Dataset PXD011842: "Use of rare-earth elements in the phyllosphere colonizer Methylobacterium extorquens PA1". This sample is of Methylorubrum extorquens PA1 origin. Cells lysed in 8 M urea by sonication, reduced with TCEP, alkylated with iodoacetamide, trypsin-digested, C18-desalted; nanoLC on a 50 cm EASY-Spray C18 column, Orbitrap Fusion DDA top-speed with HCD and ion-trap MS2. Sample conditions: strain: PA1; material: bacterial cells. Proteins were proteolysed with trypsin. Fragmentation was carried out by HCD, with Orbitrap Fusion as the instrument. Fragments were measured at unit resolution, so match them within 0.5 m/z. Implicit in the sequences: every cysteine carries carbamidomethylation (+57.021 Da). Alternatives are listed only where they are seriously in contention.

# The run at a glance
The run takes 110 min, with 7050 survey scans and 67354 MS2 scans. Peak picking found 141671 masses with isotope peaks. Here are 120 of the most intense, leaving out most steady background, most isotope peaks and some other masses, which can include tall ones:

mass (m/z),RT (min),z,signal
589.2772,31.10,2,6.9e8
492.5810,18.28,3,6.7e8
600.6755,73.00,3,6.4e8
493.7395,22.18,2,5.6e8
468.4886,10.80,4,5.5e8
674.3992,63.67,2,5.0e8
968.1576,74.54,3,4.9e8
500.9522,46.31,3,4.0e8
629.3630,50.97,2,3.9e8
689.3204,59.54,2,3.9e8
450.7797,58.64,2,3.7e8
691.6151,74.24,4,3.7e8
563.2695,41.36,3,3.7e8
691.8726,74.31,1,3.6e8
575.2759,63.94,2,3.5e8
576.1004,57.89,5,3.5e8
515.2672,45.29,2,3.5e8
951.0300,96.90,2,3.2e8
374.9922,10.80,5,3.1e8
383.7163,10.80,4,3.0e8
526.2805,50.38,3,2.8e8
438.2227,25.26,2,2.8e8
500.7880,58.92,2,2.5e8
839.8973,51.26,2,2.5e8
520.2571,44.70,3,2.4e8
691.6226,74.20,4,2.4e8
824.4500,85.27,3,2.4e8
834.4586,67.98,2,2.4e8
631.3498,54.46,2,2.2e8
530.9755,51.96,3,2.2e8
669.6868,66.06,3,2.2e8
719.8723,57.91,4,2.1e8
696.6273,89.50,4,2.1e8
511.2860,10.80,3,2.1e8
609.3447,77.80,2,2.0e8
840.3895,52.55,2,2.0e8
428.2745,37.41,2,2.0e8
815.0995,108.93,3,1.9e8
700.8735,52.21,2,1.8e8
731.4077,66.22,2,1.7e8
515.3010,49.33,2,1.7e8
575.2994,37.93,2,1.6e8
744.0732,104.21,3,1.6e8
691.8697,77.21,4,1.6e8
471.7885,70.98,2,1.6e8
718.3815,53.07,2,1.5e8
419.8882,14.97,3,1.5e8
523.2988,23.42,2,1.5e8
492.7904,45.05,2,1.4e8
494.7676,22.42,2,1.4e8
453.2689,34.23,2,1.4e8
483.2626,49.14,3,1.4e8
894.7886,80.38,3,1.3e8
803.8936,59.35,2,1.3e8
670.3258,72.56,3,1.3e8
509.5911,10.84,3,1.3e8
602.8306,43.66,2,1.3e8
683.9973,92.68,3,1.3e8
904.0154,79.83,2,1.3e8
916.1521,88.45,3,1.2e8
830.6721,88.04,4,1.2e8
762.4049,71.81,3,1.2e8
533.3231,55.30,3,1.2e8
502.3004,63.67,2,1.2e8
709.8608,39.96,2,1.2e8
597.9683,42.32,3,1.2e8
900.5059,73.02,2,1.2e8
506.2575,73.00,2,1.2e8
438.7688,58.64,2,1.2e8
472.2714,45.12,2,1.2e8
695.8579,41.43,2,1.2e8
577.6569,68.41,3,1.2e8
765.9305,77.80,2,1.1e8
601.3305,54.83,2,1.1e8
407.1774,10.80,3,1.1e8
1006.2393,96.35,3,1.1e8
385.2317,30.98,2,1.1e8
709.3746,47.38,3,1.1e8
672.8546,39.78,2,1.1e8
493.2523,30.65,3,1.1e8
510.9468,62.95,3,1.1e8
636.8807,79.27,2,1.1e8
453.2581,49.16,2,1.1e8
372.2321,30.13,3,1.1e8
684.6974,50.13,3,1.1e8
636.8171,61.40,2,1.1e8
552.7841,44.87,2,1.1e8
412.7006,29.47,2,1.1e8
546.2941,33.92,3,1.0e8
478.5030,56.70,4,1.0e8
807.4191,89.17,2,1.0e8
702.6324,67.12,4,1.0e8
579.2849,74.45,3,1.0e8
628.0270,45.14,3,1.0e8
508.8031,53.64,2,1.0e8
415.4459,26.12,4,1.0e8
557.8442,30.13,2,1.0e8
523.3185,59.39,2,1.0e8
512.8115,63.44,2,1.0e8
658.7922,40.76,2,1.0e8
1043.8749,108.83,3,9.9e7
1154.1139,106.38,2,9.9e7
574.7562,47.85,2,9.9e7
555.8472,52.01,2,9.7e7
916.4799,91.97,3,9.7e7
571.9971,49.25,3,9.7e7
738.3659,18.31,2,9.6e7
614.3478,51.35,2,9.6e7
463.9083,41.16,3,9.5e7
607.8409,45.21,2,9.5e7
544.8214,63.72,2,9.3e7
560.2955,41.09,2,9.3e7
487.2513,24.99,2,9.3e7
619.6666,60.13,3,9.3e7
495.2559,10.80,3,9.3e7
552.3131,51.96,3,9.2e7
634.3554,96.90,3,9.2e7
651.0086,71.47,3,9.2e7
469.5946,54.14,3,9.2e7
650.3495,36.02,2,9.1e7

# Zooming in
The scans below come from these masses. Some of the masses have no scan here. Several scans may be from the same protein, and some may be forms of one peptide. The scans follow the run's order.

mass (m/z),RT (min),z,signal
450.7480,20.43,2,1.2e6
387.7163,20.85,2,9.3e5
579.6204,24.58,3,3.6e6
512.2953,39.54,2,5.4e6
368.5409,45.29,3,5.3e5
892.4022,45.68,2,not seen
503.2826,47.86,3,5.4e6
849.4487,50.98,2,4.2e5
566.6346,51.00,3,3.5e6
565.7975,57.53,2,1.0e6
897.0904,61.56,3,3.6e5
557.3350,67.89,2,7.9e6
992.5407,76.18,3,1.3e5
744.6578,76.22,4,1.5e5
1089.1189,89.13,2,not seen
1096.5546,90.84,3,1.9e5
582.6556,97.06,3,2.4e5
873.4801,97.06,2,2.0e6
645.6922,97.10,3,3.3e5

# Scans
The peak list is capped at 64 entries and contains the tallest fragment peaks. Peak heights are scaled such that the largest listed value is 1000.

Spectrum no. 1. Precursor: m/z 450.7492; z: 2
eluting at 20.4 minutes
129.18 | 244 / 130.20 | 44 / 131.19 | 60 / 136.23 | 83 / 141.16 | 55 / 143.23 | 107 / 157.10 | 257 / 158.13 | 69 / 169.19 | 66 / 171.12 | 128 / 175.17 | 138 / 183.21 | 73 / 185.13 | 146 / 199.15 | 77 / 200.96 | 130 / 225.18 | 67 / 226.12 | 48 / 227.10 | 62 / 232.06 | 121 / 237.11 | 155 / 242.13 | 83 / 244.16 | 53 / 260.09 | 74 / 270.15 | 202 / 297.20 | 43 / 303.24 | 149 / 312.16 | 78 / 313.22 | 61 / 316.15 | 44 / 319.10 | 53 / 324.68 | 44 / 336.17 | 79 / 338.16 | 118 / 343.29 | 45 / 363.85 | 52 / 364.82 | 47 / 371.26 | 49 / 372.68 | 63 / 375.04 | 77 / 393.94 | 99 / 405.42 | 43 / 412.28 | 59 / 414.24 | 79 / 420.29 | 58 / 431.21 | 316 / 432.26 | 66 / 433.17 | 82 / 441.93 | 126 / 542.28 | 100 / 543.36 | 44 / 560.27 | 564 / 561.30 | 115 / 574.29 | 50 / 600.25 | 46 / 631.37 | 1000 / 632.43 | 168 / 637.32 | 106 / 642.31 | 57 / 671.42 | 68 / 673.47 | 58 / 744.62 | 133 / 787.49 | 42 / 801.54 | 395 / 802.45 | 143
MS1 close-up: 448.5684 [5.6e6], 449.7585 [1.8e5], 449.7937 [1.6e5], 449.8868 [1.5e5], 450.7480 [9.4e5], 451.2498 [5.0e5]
Annotated peaks: 175.17 = y1 +R; 232.06 = y2 +G; 303.24 = y3 +A; 431.21 = y4 +Q; 560.27 = y5 +E; 631.37 = y6 +A; 316.15 = y6 2+; 801.54 = y8 +GL; 157.10 = b2 +VG; 270.15 = b3 +L; 414.24 = y4-NH3; 542.28 = y5-H2O; 129.18 = a2; 242.13 = a3; 441.93 = precursor-H2O 2+; 432.26 = y4 M+1; 561.30 = y5 M+1; 632.43 = y6 M+1; 802.45 = y8 M+1
Possible sequences:
  VGLAEQAGR	near certain, 99%
Protein: ABC transporter ATP-binding protein (KEC54_01415, A0AAX3WFJ8, Methylorubrum extorquens)

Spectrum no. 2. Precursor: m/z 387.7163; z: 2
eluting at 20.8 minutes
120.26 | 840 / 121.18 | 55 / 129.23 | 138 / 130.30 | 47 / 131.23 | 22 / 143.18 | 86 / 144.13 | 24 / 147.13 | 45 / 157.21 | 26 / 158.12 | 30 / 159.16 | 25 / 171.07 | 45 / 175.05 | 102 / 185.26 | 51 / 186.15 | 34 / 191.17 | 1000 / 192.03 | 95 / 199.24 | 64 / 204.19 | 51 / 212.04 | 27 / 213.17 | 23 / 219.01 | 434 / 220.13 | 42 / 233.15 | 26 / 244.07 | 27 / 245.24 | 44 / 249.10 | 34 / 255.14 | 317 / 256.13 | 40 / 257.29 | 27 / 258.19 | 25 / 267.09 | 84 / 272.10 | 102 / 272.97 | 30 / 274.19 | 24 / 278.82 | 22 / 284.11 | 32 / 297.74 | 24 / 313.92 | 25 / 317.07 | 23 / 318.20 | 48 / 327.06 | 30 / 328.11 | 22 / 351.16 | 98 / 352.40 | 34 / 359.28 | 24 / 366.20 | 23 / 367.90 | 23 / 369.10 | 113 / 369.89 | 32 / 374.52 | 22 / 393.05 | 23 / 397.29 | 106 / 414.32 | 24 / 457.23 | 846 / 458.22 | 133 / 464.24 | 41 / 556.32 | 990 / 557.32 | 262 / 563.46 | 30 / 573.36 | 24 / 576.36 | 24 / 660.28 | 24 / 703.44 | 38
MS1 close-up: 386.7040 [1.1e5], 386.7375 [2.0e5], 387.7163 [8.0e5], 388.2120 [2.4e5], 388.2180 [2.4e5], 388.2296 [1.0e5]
Annotated peaks: 175.05 = y1 +R; 272.10 = y2 +P; 457.23 = y4 +AN; 556.32 = y5 +V; 703.44 = y6 +F; 219.01 = b2 +AF; 318.20 = b3 +V; 255.14 = y2-NH3; 369.10 = y3-NH3; 191.17 = a2; 458.22 = y4 M+1; 557.32 = y5 M+1
Possible sequences:
  AFVANPR	very likely, 95%
Protein: ABC transporter ATP-binding protein (KEC54_01415, A0AAX3WFJ8, Methylorubrum extorquens)

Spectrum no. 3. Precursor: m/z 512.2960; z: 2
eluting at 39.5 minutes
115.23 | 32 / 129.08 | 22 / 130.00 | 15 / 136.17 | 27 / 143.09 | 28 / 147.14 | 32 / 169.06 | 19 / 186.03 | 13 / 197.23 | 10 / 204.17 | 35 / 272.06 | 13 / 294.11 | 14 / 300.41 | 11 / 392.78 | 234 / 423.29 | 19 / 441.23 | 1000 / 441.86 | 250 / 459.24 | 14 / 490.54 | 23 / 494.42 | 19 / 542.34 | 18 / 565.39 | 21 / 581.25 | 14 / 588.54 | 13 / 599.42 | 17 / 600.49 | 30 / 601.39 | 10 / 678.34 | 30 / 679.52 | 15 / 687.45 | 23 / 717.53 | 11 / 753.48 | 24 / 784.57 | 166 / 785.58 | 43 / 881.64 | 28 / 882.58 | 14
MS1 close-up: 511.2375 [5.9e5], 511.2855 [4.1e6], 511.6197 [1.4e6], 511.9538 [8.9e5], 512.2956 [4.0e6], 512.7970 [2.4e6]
Annotated peaks: 147.14 = y1 +K; 204.17 = y2 +G; 687.45 = y7; 784.57 = y8 +P; 392.78 = y8 2+; 881.64 = y9 +P; 441.23 = y9 2+; 143.09 = b2 +AA; 565.39 = b6; 129.08 = y1-H2O; 115.23 = a2; 785.58 = y8 M+1; 882.58 = y9 M+1
Possible sequences:
  AAPPVEAALGK	near certain, 99%
Protein: ABC-type nitrate/sulfonate/bicarbonate transport systems periplasmic components-like protein (Mchl_4846, B7KSE4, Methylorubrum extorquens)

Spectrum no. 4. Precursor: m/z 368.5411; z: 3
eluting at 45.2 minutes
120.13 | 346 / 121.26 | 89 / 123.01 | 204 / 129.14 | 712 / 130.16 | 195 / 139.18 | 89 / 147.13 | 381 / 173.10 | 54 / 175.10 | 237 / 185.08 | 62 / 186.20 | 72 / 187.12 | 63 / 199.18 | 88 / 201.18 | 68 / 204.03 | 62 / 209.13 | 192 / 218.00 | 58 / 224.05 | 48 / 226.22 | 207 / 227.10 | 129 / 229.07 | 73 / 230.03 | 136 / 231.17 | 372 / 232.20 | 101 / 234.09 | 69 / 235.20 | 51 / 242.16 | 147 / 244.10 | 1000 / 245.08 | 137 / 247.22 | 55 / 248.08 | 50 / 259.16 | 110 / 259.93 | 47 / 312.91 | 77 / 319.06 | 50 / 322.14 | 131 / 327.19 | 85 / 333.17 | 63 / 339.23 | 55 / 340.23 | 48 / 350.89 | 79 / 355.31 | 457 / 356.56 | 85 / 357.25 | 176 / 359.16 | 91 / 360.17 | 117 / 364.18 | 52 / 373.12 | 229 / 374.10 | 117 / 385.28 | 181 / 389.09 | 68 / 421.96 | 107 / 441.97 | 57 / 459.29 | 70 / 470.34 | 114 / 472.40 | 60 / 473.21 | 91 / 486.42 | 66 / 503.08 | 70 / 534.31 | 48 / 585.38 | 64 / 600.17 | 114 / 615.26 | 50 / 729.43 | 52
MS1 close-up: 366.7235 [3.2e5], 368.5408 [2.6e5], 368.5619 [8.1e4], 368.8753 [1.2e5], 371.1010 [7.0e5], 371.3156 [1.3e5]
Annotated peaks: 147.13 = y1 +K; 244.10 = y2 +P; 359.16 = y3 +D; 472.40 = y4 +L; 600.17 = y5 +K; 357.25 = y6 2+ +L; 129.14 = y1-H2O; 259.16 = b2-NH3; 470.34 = b8-H2O 2+; 373.12 = b6 2+ or b3-H2O; 120.13 = imm F
Possible sequences:
  QFDLKLDPK	near certain, 99%
Protein: PepSY domain-containing protein (BK022_25465, A0A1S1P009, Methylorubrum extorquens)

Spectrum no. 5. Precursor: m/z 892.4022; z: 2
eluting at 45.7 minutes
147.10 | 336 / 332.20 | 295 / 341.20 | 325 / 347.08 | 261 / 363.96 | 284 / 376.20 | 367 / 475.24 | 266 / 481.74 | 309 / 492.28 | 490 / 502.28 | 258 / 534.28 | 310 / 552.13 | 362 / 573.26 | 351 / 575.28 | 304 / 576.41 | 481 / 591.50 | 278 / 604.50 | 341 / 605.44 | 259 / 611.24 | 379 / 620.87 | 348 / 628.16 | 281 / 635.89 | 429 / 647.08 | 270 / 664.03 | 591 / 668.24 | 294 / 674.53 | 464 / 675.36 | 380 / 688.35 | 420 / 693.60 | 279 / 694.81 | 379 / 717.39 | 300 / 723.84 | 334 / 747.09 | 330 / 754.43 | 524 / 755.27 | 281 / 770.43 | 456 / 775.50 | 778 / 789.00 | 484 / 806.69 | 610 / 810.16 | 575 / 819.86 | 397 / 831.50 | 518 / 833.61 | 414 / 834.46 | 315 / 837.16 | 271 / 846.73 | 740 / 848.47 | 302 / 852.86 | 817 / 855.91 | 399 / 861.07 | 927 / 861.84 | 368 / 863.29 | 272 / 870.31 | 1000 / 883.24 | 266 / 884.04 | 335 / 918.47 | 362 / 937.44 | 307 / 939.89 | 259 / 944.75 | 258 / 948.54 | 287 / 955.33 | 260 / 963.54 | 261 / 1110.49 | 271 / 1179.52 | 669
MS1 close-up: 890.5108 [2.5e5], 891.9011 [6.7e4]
Annotated peaks: 147.10 = y1 +K; 332.20 = y3 +QG; 492.28 = y4 +C; 591.50 = y5 +V; 688.35 = y6 +P; 848.47 = y7 +C; 963.54 = y8 +D; 1179.52 = y10 +SE; 475.24 = y4-NH3; 573.26 = y5-H2O; 883.24 = precursor-H2O 2+
Possible sequences:
  AASYLVSEDCPVCQGK	very likely, 95%
Protein: UvrABC system protein A (KEC54_00845, A0AAX3WFX4, Methylorubrum extorquens)

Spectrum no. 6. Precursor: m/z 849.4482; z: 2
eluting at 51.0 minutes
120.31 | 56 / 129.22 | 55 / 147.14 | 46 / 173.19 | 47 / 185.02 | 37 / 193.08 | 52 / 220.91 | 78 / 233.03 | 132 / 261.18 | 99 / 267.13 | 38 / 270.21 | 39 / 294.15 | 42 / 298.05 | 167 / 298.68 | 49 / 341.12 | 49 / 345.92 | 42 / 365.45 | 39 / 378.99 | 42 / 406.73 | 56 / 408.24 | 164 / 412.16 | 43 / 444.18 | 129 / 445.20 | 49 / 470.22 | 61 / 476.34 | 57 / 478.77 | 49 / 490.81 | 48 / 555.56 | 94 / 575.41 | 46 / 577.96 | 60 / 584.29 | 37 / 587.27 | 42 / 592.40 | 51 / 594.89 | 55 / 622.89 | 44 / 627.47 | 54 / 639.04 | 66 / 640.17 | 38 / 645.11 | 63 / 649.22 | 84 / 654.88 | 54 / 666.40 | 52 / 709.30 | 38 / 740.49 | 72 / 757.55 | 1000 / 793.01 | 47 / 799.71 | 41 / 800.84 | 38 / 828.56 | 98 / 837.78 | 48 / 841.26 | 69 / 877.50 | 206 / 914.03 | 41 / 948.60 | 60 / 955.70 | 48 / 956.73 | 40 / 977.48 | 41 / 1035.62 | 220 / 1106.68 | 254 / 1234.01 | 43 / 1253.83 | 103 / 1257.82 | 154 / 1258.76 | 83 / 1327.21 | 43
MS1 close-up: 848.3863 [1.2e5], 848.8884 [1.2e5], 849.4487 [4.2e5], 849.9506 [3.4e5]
Annotated peaks: 147.14 = y1 +K; 294.15 = y2 +F; 877.50 = y8; 948.60 = y9 +A; 1035.62 = y10 +S; 1106.68 = y11 +A; 1253.83 = y12 +F; 627.47 = y12 2+; 757.55 = y14 2+ +PY; 793.01 = y15 2+ +A; 592.40 = b5; 129.22 = y1-H2O; 476.34 = y4-H2O
Possible sequences:
  LAPYFASAPSKAEAFK	near certain, 99%
Protein: ABC-type nitrate/sulfonate/bicarbonate transport systems periplasmic components-like protein (Mchl_4846, B7KSE4, Methylorubrum extorquens)

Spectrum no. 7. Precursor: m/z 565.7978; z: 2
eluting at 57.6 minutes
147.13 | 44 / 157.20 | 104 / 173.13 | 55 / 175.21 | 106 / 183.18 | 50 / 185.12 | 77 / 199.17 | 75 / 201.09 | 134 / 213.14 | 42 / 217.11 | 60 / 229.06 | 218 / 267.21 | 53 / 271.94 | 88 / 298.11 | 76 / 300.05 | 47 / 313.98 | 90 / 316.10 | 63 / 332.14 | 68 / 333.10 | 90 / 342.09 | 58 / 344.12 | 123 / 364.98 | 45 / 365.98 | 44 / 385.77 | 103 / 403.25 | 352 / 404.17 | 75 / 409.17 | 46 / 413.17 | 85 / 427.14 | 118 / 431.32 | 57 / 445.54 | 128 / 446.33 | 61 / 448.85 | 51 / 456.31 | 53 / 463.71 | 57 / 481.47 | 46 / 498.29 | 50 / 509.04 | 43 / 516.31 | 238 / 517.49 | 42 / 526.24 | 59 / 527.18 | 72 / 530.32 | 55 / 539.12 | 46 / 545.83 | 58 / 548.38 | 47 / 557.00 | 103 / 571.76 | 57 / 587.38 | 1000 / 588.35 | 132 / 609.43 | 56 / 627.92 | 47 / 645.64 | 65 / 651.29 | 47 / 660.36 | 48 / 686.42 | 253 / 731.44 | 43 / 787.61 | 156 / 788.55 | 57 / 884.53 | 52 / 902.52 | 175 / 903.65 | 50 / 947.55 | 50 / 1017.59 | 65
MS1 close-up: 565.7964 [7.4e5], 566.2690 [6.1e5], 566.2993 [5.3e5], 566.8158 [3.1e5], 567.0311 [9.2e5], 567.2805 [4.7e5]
Annotated peaks: 175.21 = y1 +R; 403.25 = y3 +PM; 516.31 = y4 +L; 587.38 = y5 +A; 686.42 = y6 +V; 787.61 = y7 +T; 902.52 = y8 +D; 1017.59 = y9 +D; 229.06 = b2 +LD; 344.12 = b3 +D; 157.20 = y1-H2O; 498.29 = y4-H2O; 884.53 = y8-H2O; 427.14 = b4-H2O; 526.24 = b5-H2O; 201.09 = a2; 316.10 = a3; 557.00 = precursor-H2O 2+; 404.17 = y3 M+1; 517.49 = y4 M+1; 588.35 = y5 M+1; 788.55 = y7 M+1; 903.65 = y8 M+1
Possible sequences:
  LDDTVALPMR	near certain, 99%
Protein: ABC transporter ATP-binding protein (KEC54_01415, A0AAX3WFJ8, Methylorubrum extorquens)

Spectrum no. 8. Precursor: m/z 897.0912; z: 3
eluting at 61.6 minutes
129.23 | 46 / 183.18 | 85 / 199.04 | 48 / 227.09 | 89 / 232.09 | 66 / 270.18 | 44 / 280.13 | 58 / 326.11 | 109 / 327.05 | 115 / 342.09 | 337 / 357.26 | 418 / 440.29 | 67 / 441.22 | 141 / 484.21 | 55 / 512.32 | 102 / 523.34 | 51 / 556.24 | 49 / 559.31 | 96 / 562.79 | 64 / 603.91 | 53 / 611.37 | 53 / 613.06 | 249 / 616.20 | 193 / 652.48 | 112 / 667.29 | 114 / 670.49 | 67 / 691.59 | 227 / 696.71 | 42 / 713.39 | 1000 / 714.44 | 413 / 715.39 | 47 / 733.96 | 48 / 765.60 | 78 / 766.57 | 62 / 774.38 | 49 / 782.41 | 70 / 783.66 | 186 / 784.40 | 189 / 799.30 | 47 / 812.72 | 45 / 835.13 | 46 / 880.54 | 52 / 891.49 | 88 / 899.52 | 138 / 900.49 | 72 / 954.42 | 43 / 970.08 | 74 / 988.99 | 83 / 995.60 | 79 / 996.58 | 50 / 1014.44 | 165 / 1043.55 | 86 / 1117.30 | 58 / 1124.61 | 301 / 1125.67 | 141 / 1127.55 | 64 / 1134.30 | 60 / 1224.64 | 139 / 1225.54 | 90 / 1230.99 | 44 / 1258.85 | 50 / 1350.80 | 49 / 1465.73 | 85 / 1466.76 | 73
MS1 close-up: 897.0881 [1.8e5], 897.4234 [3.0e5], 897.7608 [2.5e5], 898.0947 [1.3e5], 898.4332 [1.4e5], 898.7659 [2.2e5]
Annotated peaks: 232.09 = y2 +GR; 559.31 = y5 +PTE; 280.13 = y5 2+; 616.20 = y6 +G; 713.39 = y7 +P; 357.26 = y7 2+; 784.40 = y8 +A; 899.52 = y9 +D; 1014.44 = y10 +D; 1127.55 = y11 +L; 1224.64 = y12 +P; 613.06 = y12 2+; 670.49 = y13 2+ +D; 783.66 = y15 2+ +PE; 523.34 = b5; 652.48 = b6 +E; 765.60 = b7 +I; 880.54 = b8 +D; 995.60 = b9 +D; 1124.61 = b10 +E; 562.79 = b10 2+; 611.37 = b11 2+ +P; 1350.80 = b12 +E; 1465.73 = b13 +D; 988.99 = b18 2+; 603.91 = y12-H2O 2+; 774.38 = y15-H2O 2+; 327.05 = b6 2+ or b3; 441.22 = b8 2+ or y9-H2O 2+; 667.29 = b12-H2O 2+ or b12-NH3 2+; 891.49 = precursor-H2O 3+; 714.44 = y7 M+1; 900.49 = y9 M+1; 996.58 = b9 M+1; 1125.67 = b10 M+1; 1225.54 = y12 M+1; 1466.76 = b13 M+1
Possible sequences:
  LGRPVEIDDEPEDPLDDAPGPTEGR	near certain, 99%
Protein: UvrABC system protein A (KEC54_00845, A0AAX3WFX4, Methylorubrum extorquens)

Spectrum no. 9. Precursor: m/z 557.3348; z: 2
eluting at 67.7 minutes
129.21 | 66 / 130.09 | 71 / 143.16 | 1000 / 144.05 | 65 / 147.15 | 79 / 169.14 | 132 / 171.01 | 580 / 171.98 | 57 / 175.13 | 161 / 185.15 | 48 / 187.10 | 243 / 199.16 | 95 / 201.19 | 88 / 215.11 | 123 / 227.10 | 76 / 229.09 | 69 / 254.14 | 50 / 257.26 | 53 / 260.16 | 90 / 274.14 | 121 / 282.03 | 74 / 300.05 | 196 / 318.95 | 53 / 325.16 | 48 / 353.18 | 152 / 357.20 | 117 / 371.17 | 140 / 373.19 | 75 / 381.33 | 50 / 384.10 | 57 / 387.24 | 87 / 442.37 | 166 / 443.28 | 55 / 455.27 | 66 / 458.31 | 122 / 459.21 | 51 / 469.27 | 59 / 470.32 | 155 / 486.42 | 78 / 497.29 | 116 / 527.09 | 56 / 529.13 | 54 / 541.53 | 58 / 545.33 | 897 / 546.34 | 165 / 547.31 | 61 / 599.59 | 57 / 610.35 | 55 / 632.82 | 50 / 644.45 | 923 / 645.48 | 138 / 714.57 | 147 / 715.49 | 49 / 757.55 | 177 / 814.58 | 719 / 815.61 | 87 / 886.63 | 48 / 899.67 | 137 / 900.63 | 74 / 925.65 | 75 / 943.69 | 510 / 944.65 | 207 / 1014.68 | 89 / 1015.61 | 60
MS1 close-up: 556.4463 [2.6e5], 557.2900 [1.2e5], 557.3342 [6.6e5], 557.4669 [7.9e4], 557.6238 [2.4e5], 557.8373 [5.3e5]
Annotated peaks: 175.13 = y1 +R; 274.14 = y2 +V; 387.24 = y3 +L; 458.31 = y4 +A; 545.33 = y5 +S; 644.45 = y6 +V; 757.55 = y7 +L; 814.58 = y8 +G; 943.69 = y9 +E; 171.01 = b2 +AV; 300.05 = b3 +E; 357.20 = b4 +G; 470.32 = b5 +L; 257.26 = y2-NH3; 925.65 = y9-H2O; 143.16 = a2; 459.21 = y4 M+1; 546.34 = y5 M+1; 645.48 = y6 M+1; 815.61 = y8 M+1; 944.65 = y9 M+1
Possible sequences:
  AVEGLVSALVR	near certain, 99%
Protein: ABC-type nitrate/sulfonate/bicarbonate transport systems periplasmic components-like protein (Mchl_4846, B7KSE4, Methylorubrum extorquens)

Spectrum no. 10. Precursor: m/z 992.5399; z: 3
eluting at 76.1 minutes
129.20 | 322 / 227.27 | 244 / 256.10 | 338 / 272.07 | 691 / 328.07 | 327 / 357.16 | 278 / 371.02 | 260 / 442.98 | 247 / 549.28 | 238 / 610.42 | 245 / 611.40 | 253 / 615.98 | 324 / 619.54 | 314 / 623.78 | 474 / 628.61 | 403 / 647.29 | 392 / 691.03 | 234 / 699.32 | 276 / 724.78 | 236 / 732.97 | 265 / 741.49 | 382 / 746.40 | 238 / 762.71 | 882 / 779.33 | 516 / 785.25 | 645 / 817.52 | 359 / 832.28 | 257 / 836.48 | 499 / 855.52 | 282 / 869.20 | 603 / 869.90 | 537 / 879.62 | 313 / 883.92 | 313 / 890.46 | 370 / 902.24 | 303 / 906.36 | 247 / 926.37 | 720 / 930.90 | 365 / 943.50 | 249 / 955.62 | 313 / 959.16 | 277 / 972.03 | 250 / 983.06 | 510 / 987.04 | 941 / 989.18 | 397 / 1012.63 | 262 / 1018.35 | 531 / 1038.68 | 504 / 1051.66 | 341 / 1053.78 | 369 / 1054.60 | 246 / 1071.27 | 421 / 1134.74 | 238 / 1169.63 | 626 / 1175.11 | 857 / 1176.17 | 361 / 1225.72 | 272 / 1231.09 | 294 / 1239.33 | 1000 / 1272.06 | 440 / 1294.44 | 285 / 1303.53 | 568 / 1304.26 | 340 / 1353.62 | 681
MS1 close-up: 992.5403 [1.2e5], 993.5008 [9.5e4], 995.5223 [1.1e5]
Annotated peaks: 890.46 = y17 2+; 926.37 = y18 2+ +A; 1018.35 = y20 2+ +AL; 1053.78 = y21 2+ +A; 1175.11 = y23 2+ +IE; 1239.33 = y24 2+ +E; 1303.53 = y25 2+ +K; 869.20 = y25 3+; 902.24 = y26 3+ +V; 272.07 = b3 +AEA; 741.49 = b7; 1012.63 = b10 +EAA; 357.16 = y3-H2O; 1294.44 = y25-H2O 2+; 610.42 = b6-H2O; 611.40 = b6-NH3; 371.02 = b4 or b7 2+
Possible sequences:
  AEAVKEIEAALAAGEPEKPSPANITLVTR	very likely, 90%
Protein: Small secreted protein (TK0001_2283, A0A2N9ANH7, Methylorubrum extorquens)

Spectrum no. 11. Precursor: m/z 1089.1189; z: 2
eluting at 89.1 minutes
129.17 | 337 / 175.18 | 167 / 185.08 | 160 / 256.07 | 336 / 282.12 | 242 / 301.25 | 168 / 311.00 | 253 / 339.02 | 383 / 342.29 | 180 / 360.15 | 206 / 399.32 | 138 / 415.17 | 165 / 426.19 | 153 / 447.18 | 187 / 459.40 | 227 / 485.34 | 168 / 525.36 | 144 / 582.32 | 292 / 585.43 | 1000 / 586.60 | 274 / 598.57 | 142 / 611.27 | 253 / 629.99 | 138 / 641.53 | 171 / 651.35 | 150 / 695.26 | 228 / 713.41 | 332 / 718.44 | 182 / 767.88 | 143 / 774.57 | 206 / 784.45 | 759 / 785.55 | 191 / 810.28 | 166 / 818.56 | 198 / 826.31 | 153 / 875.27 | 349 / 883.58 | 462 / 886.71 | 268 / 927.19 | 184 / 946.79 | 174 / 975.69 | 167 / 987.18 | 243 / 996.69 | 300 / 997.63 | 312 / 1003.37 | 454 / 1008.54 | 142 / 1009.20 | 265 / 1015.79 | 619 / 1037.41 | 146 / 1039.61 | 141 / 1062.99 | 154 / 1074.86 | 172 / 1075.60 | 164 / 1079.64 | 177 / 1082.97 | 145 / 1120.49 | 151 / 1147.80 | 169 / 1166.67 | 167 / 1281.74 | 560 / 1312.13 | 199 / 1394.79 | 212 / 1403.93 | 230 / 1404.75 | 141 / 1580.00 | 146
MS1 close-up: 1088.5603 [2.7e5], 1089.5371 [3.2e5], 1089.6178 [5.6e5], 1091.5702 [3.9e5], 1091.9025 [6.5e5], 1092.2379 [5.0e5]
Annotated peaks: 175.18 = y1 +R; 585.43 = y5; 713.41 = y6 +Q; 784.45 = y7 +A; 883.58 = y8 +V; 996.69 = y9 +L; 1166.67 = y11 +GL; 1281.74 = y12 +D; 641.53 = y12 2+; 1394.79 = y13 +I; 1580.00 = y15 +GQ; 185.08 = b2 +AL; 256.07 = b3 +A; 342.29 = y3-NH3; 586.60 = y5 M+1; 785.55 = y7 M+1
Possible sequences:
  ALALTQGQIDGLLVAQPELAR	toss-up, 50%
  AIALTQGQIDGLLVAQPELAR	toss-up, 50%
Protein: Small secreted protein (TK0001_2283, A0A2N9ANH7, Methylorubrum extorquens)

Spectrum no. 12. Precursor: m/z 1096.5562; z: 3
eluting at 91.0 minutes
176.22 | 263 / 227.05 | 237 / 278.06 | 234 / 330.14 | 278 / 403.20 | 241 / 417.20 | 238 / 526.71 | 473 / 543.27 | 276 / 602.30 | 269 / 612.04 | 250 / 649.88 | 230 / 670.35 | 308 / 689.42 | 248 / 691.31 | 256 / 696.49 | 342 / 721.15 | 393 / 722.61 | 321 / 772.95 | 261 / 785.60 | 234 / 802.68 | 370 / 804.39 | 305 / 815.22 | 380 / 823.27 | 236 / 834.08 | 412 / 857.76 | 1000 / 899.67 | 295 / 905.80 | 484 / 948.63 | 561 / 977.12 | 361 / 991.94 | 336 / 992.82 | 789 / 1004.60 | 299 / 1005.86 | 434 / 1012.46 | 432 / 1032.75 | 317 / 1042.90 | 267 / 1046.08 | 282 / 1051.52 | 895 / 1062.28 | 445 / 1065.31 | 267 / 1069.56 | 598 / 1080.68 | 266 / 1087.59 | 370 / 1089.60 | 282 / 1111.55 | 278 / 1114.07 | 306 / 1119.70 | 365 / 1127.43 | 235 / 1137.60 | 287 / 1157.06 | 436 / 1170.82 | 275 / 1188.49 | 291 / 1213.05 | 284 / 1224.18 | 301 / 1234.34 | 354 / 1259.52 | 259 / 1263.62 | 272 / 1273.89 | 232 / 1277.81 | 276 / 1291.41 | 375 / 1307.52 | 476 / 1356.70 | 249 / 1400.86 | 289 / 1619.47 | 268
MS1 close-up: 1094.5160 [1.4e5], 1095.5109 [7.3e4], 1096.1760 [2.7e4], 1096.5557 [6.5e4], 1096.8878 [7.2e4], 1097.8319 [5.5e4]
Annotated peaks: no assignments
Possible sequences: not identified

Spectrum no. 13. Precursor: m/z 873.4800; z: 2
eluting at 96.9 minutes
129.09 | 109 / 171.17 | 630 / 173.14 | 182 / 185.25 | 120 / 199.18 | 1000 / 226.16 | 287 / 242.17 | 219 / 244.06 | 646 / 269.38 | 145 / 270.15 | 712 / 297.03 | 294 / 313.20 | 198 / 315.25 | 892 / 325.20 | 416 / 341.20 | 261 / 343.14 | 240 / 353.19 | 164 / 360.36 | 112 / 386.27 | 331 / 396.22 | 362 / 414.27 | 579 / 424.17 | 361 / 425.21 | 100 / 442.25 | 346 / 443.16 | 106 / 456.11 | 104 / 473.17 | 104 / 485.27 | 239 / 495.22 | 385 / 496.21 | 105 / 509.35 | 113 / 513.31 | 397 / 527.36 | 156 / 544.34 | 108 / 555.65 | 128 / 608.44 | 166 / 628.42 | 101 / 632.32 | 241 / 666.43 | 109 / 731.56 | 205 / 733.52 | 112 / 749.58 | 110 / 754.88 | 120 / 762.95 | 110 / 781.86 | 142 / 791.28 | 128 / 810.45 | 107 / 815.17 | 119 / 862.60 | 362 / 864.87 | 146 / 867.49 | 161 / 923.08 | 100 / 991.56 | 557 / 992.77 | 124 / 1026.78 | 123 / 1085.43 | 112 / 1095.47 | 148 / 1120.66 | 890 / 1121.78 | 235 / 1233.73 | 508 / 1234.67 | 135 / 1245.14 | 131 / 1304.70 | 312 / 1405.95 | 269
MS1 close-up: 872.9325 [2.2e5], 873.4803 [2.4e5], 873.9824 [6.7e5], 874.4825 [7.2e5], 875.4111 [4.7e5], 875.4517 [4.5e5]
Annotated peaks: 244.06 = y2 +PK; 315.25 = y3 +A; 386.27 = y4 +A; 485.27 = y5 +V; 632.32 = y6 +F; 731.56 = y7 +V; 862.60 = y8 +M; 991.56 = y9 +E; 1120.66 = y10 +E; 1233.73 = y11 +I; 1304.70 = y12 +A; 199.18 = b2 +VV; 270.15 = b3 +A; 341.20 = b4 +A; 442.25 = b5 +T; 513.31 = b6 +A; 129.09 = y1-H2O; 226.16 = y2-H2O; 495.22 = b6-H2O; 608.44 = b7-H2O; 171.17 = a2; 242.17 = a3; 313.20 = a4; 414.27 = a5; 443.16 = b5 M+1; 496.21 = b6-H2O M+1; 1121.78 = y10 M+1; 1234.67 = y11 M+1
Possible sequences:
  VVAATAIEEMVFVAAPK	near certain, 99%
Protein: ABC-type nitrate/sulfonate/bicarbonate transport systems periplasmic components-like protein (Mchl_4846, B7KSE4, Methylorubrum extorquens)

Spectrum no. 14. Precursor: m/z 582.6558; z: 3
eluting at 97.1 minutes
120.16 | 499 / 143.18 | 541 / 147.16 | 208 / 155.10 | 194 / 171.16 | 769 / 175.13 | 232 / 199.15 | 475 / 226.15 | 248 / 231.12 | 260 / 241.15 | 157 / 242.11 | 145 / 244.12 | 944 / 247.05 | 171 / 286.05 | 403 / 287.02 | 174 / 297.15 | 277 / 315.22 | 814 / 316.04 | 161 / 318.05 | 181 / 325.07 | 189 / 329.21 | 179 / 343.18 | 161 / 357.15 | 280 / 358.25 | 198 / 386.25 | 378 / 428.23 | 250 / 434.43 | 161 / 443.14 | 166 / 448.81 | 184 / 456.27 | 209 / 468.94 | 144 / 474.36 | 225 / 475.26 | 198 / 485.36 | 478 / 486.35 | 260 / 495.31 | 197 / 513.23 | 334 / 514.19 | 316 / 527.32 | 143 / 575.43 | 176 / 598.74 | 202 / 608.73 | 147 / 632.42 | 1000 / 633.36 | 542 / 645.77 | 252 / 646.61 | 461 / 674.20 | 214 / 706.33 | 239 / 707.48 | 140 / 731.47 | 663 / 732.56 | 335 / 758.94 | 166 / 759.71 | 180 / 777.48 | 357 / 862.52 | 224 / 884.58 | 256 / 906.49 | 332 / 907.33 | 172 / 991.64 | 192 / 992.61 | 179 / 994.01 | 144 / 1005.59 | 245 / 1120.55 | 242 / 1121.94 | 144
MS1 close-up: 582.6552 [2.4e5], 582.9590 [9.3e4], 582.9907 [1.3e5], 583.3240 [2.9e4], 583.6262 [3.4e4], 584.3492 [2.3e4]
The same neutral mass as scan 13, in a different charge state and at about the same time. Recurring here: scan 13's y3, y4, y5, y6, y7, y8, y9 and y10.
Annotated peaks: 147.16 = y1 +K; 244.12 = y2 +P; 315.22 = y3 +A; 386.25 = y4 +A; 485.36 = y5 +V; 632.42 = y6 +F; 731.47 = y7 +V; 862.52 = y8 +M; 991.64 = y9 +E; 1120.55 = y10 +E; 199.15 = b2 +VV; 513.23 = b6; 884.58 = b9 +IEE; 226.15 = y2-H2O; 495.31 = b6-H2O; 171.16 = a2; 120.16 = imm F; 633.36 = y6 M+1; 732.56 = y7 M+1
Possible sequences:
  VVAATAIEEMVFVAAPK	near certain, 99%
Protein: ABC-type nitrate/sulfonate/bicarbonate transport systems periplasmic components-like protein (Mchl_4846, B7KSE4, Methylorubrum extorquens)

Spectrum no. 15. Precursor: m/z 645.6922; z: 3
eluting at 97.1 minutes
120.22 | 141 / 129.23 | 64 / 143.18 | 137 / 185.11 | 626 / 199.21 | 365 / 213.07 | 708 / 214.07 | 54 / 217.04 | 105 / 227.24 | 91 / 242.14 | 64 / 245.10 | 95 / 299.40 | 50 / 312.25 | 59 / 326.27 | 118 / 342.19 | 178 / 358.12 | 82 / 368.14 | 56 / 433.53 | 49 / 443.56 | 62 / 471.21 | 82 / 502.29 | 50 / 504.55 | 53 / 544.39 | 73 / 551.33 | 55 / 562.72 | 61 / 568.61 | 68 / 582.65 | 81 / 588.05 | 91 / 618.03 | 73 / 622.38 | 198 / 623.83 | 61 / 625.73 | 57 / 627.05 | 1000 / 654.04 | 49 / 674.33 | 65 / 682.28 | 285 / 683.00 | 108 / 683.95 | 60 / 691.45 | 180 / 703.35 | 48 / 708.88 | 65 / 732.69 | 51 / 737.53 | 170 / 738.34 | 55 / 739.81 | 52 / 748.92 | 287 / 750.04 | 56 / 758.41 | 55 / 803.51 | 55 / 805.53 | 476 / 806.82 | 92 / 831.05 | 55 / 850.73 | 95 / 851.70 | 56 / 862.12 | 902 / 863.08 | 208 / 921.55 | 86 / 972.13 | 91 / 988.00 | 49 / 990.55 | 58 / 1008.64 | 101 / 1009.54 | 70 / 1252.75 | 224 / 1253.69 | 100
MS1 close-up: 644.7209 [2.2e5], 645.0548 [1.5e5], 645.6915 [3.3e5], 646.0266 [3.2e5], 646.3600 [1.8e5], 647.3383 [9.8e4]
Annotated peaks: 551.33 = y4; 622.38 = y5 +A; 737.53 = y6 +D; 850.73 = y7 +L; 921.55 = y8 +A; 1008.64 = y9 +S; 1252.75 = y11 +PF; 627.05 = y11 2+; 691.45 = y12 2+ +E; 748.92 = y13 2+ +D; 805.53 = y14 2+ +L; 862.12 = y15 2+ +L; 213.07 = b2 +VL; 326.27 = b3 +L; 129.23 = y1-H2O; 990.55 = y9-H2O; 618.03 = y11-H2O 2+; 185.11 = a2; 120.22 = imm F; 738.34 = y6 M+1; 851.70 = y7 M+1; 1009.54 = y9 M+1; 1253.69 = y11 M+1
Possible sequences:
  VLLLDEPFSALDAFTRK	near certain, 99%
Protein: ABC transporter ATP-binding protein (KEC54_01415, A0AAX3WFJ8, Methylorubrum extorquens)

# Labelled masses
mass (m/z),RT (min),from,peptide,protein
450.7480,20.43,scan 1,VGLAEQAGR,ABC transporter ATP-binding protein (A0AAX3WFJ8)
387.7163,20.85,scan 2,AFVANPR,ABC transporter ATP-binding protein (A0AAX3WFJ8)
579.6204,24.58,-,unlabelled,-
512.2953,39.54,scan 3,AAPPVEAALGK,ABC-type nitrate/sulfonate/bicarbonate transport systems periplasmic components-like protein (B7KSE4)
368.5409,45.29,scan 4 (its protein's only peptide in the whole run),QFDLKLDPK,PepSY domain-containing protein (A0A1S1P009) (rests on one peptide)
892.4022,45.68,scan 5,AASYLVSEDCPVCQGK,UvrABC system protein A (A0AAX3WFX4)
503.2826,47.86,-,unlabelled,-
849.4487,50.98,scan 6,LAPYFASAPSKAEAFK,ABC-type nitrate/sulfonate/bicarbonate transport systems periplasmic components-like protein (B7KSE4)
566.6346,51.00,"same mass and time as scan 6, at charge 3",LAPYFASAPSKAEAFK,ABC-type nitrate/sulfonate/bicarbonate transport systems periplasmic components-like protein (B7KSE4)
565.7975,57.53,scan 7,LDDTVALPMR,ABC transporter ATP-binding protein (A0AAX3WFJ8)
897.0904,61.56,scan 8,LGRPVEIDDEPEDPLDDAPGPTEGR,UvrABC system protein A (A0AAX3WFX4)
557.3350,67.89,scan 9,AVEGLVSALVR,ABC-type nitrate/sulfonate/bicarbonate transport systems periplasmic components-like protein (B7KSE4)
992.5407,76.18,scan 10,AEAVKEIEAALAAGEPEKPSPANITLVTR,Small secreted protein (A0A2N9ANH7)
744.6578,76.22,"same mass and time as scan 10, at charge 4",AEAVKEIEAALAAGEPEKPSPANITLVTR,Small secreted protein (A0A2N9ANH7)
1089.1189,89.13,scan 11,ALALTQGQIDGLLVAQPELAR (I or L uncertain),Small secreted protein (A0A2N9ANH7)
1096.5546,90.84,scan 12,unlabelled,-
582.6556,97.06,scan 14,VVAATAIEEMVFVAAPK,ABC-type nitrate/sulfonate/bicarbonate transport systems periplasmic components-like protein (B7KSE4)
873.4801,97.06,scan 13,VVAATAIEEMVFVAAPK,ABC-type nitrate/sulfonate/bicarbonate transport systems periplasmic components-like protein (B7KSE4)
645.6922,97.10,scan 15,VLLLDEPFSALDAFTRK,ABC transporter ATP-binding protein (A0AAX3WFJ8)

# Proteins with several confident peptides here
- Scans 1, 2, 7 and 15: 4 peptides of ABC transporter ATP-binding protein (KEC54_01415, A0AAX3WFJ8, Methylorubrum extorquens). These scans cover residues 115-123, 141-164 and 208-217 of its 259 residues.
- Scans 3, 6, 9, 13 and 14: 4 peptides of ABC-type nitrate/sulfonate/bicarbonate transport systems periplasmic components-like protein (Mchl_4846, B7KSE4, Methylorubrum extorquens). These scans cover residues 103-135, 245-255 and 267-277 of its 341 residues.
- Scans 5 and 8: 2 peptides of UvrABC system protein A (KEC54_00845, A0AAX3WFX4, Methylorubrum extorquens). These scans cover residues 285-300 and 594-618 of its 898 residues.
- Scans 10 and 11: 2 peptides of Small secreted protein (TK0001_2283, A0A2N9ANH7, Methylorubrum extorquens). These scans cover residues 51-71 and 154-182 of its 199 residues.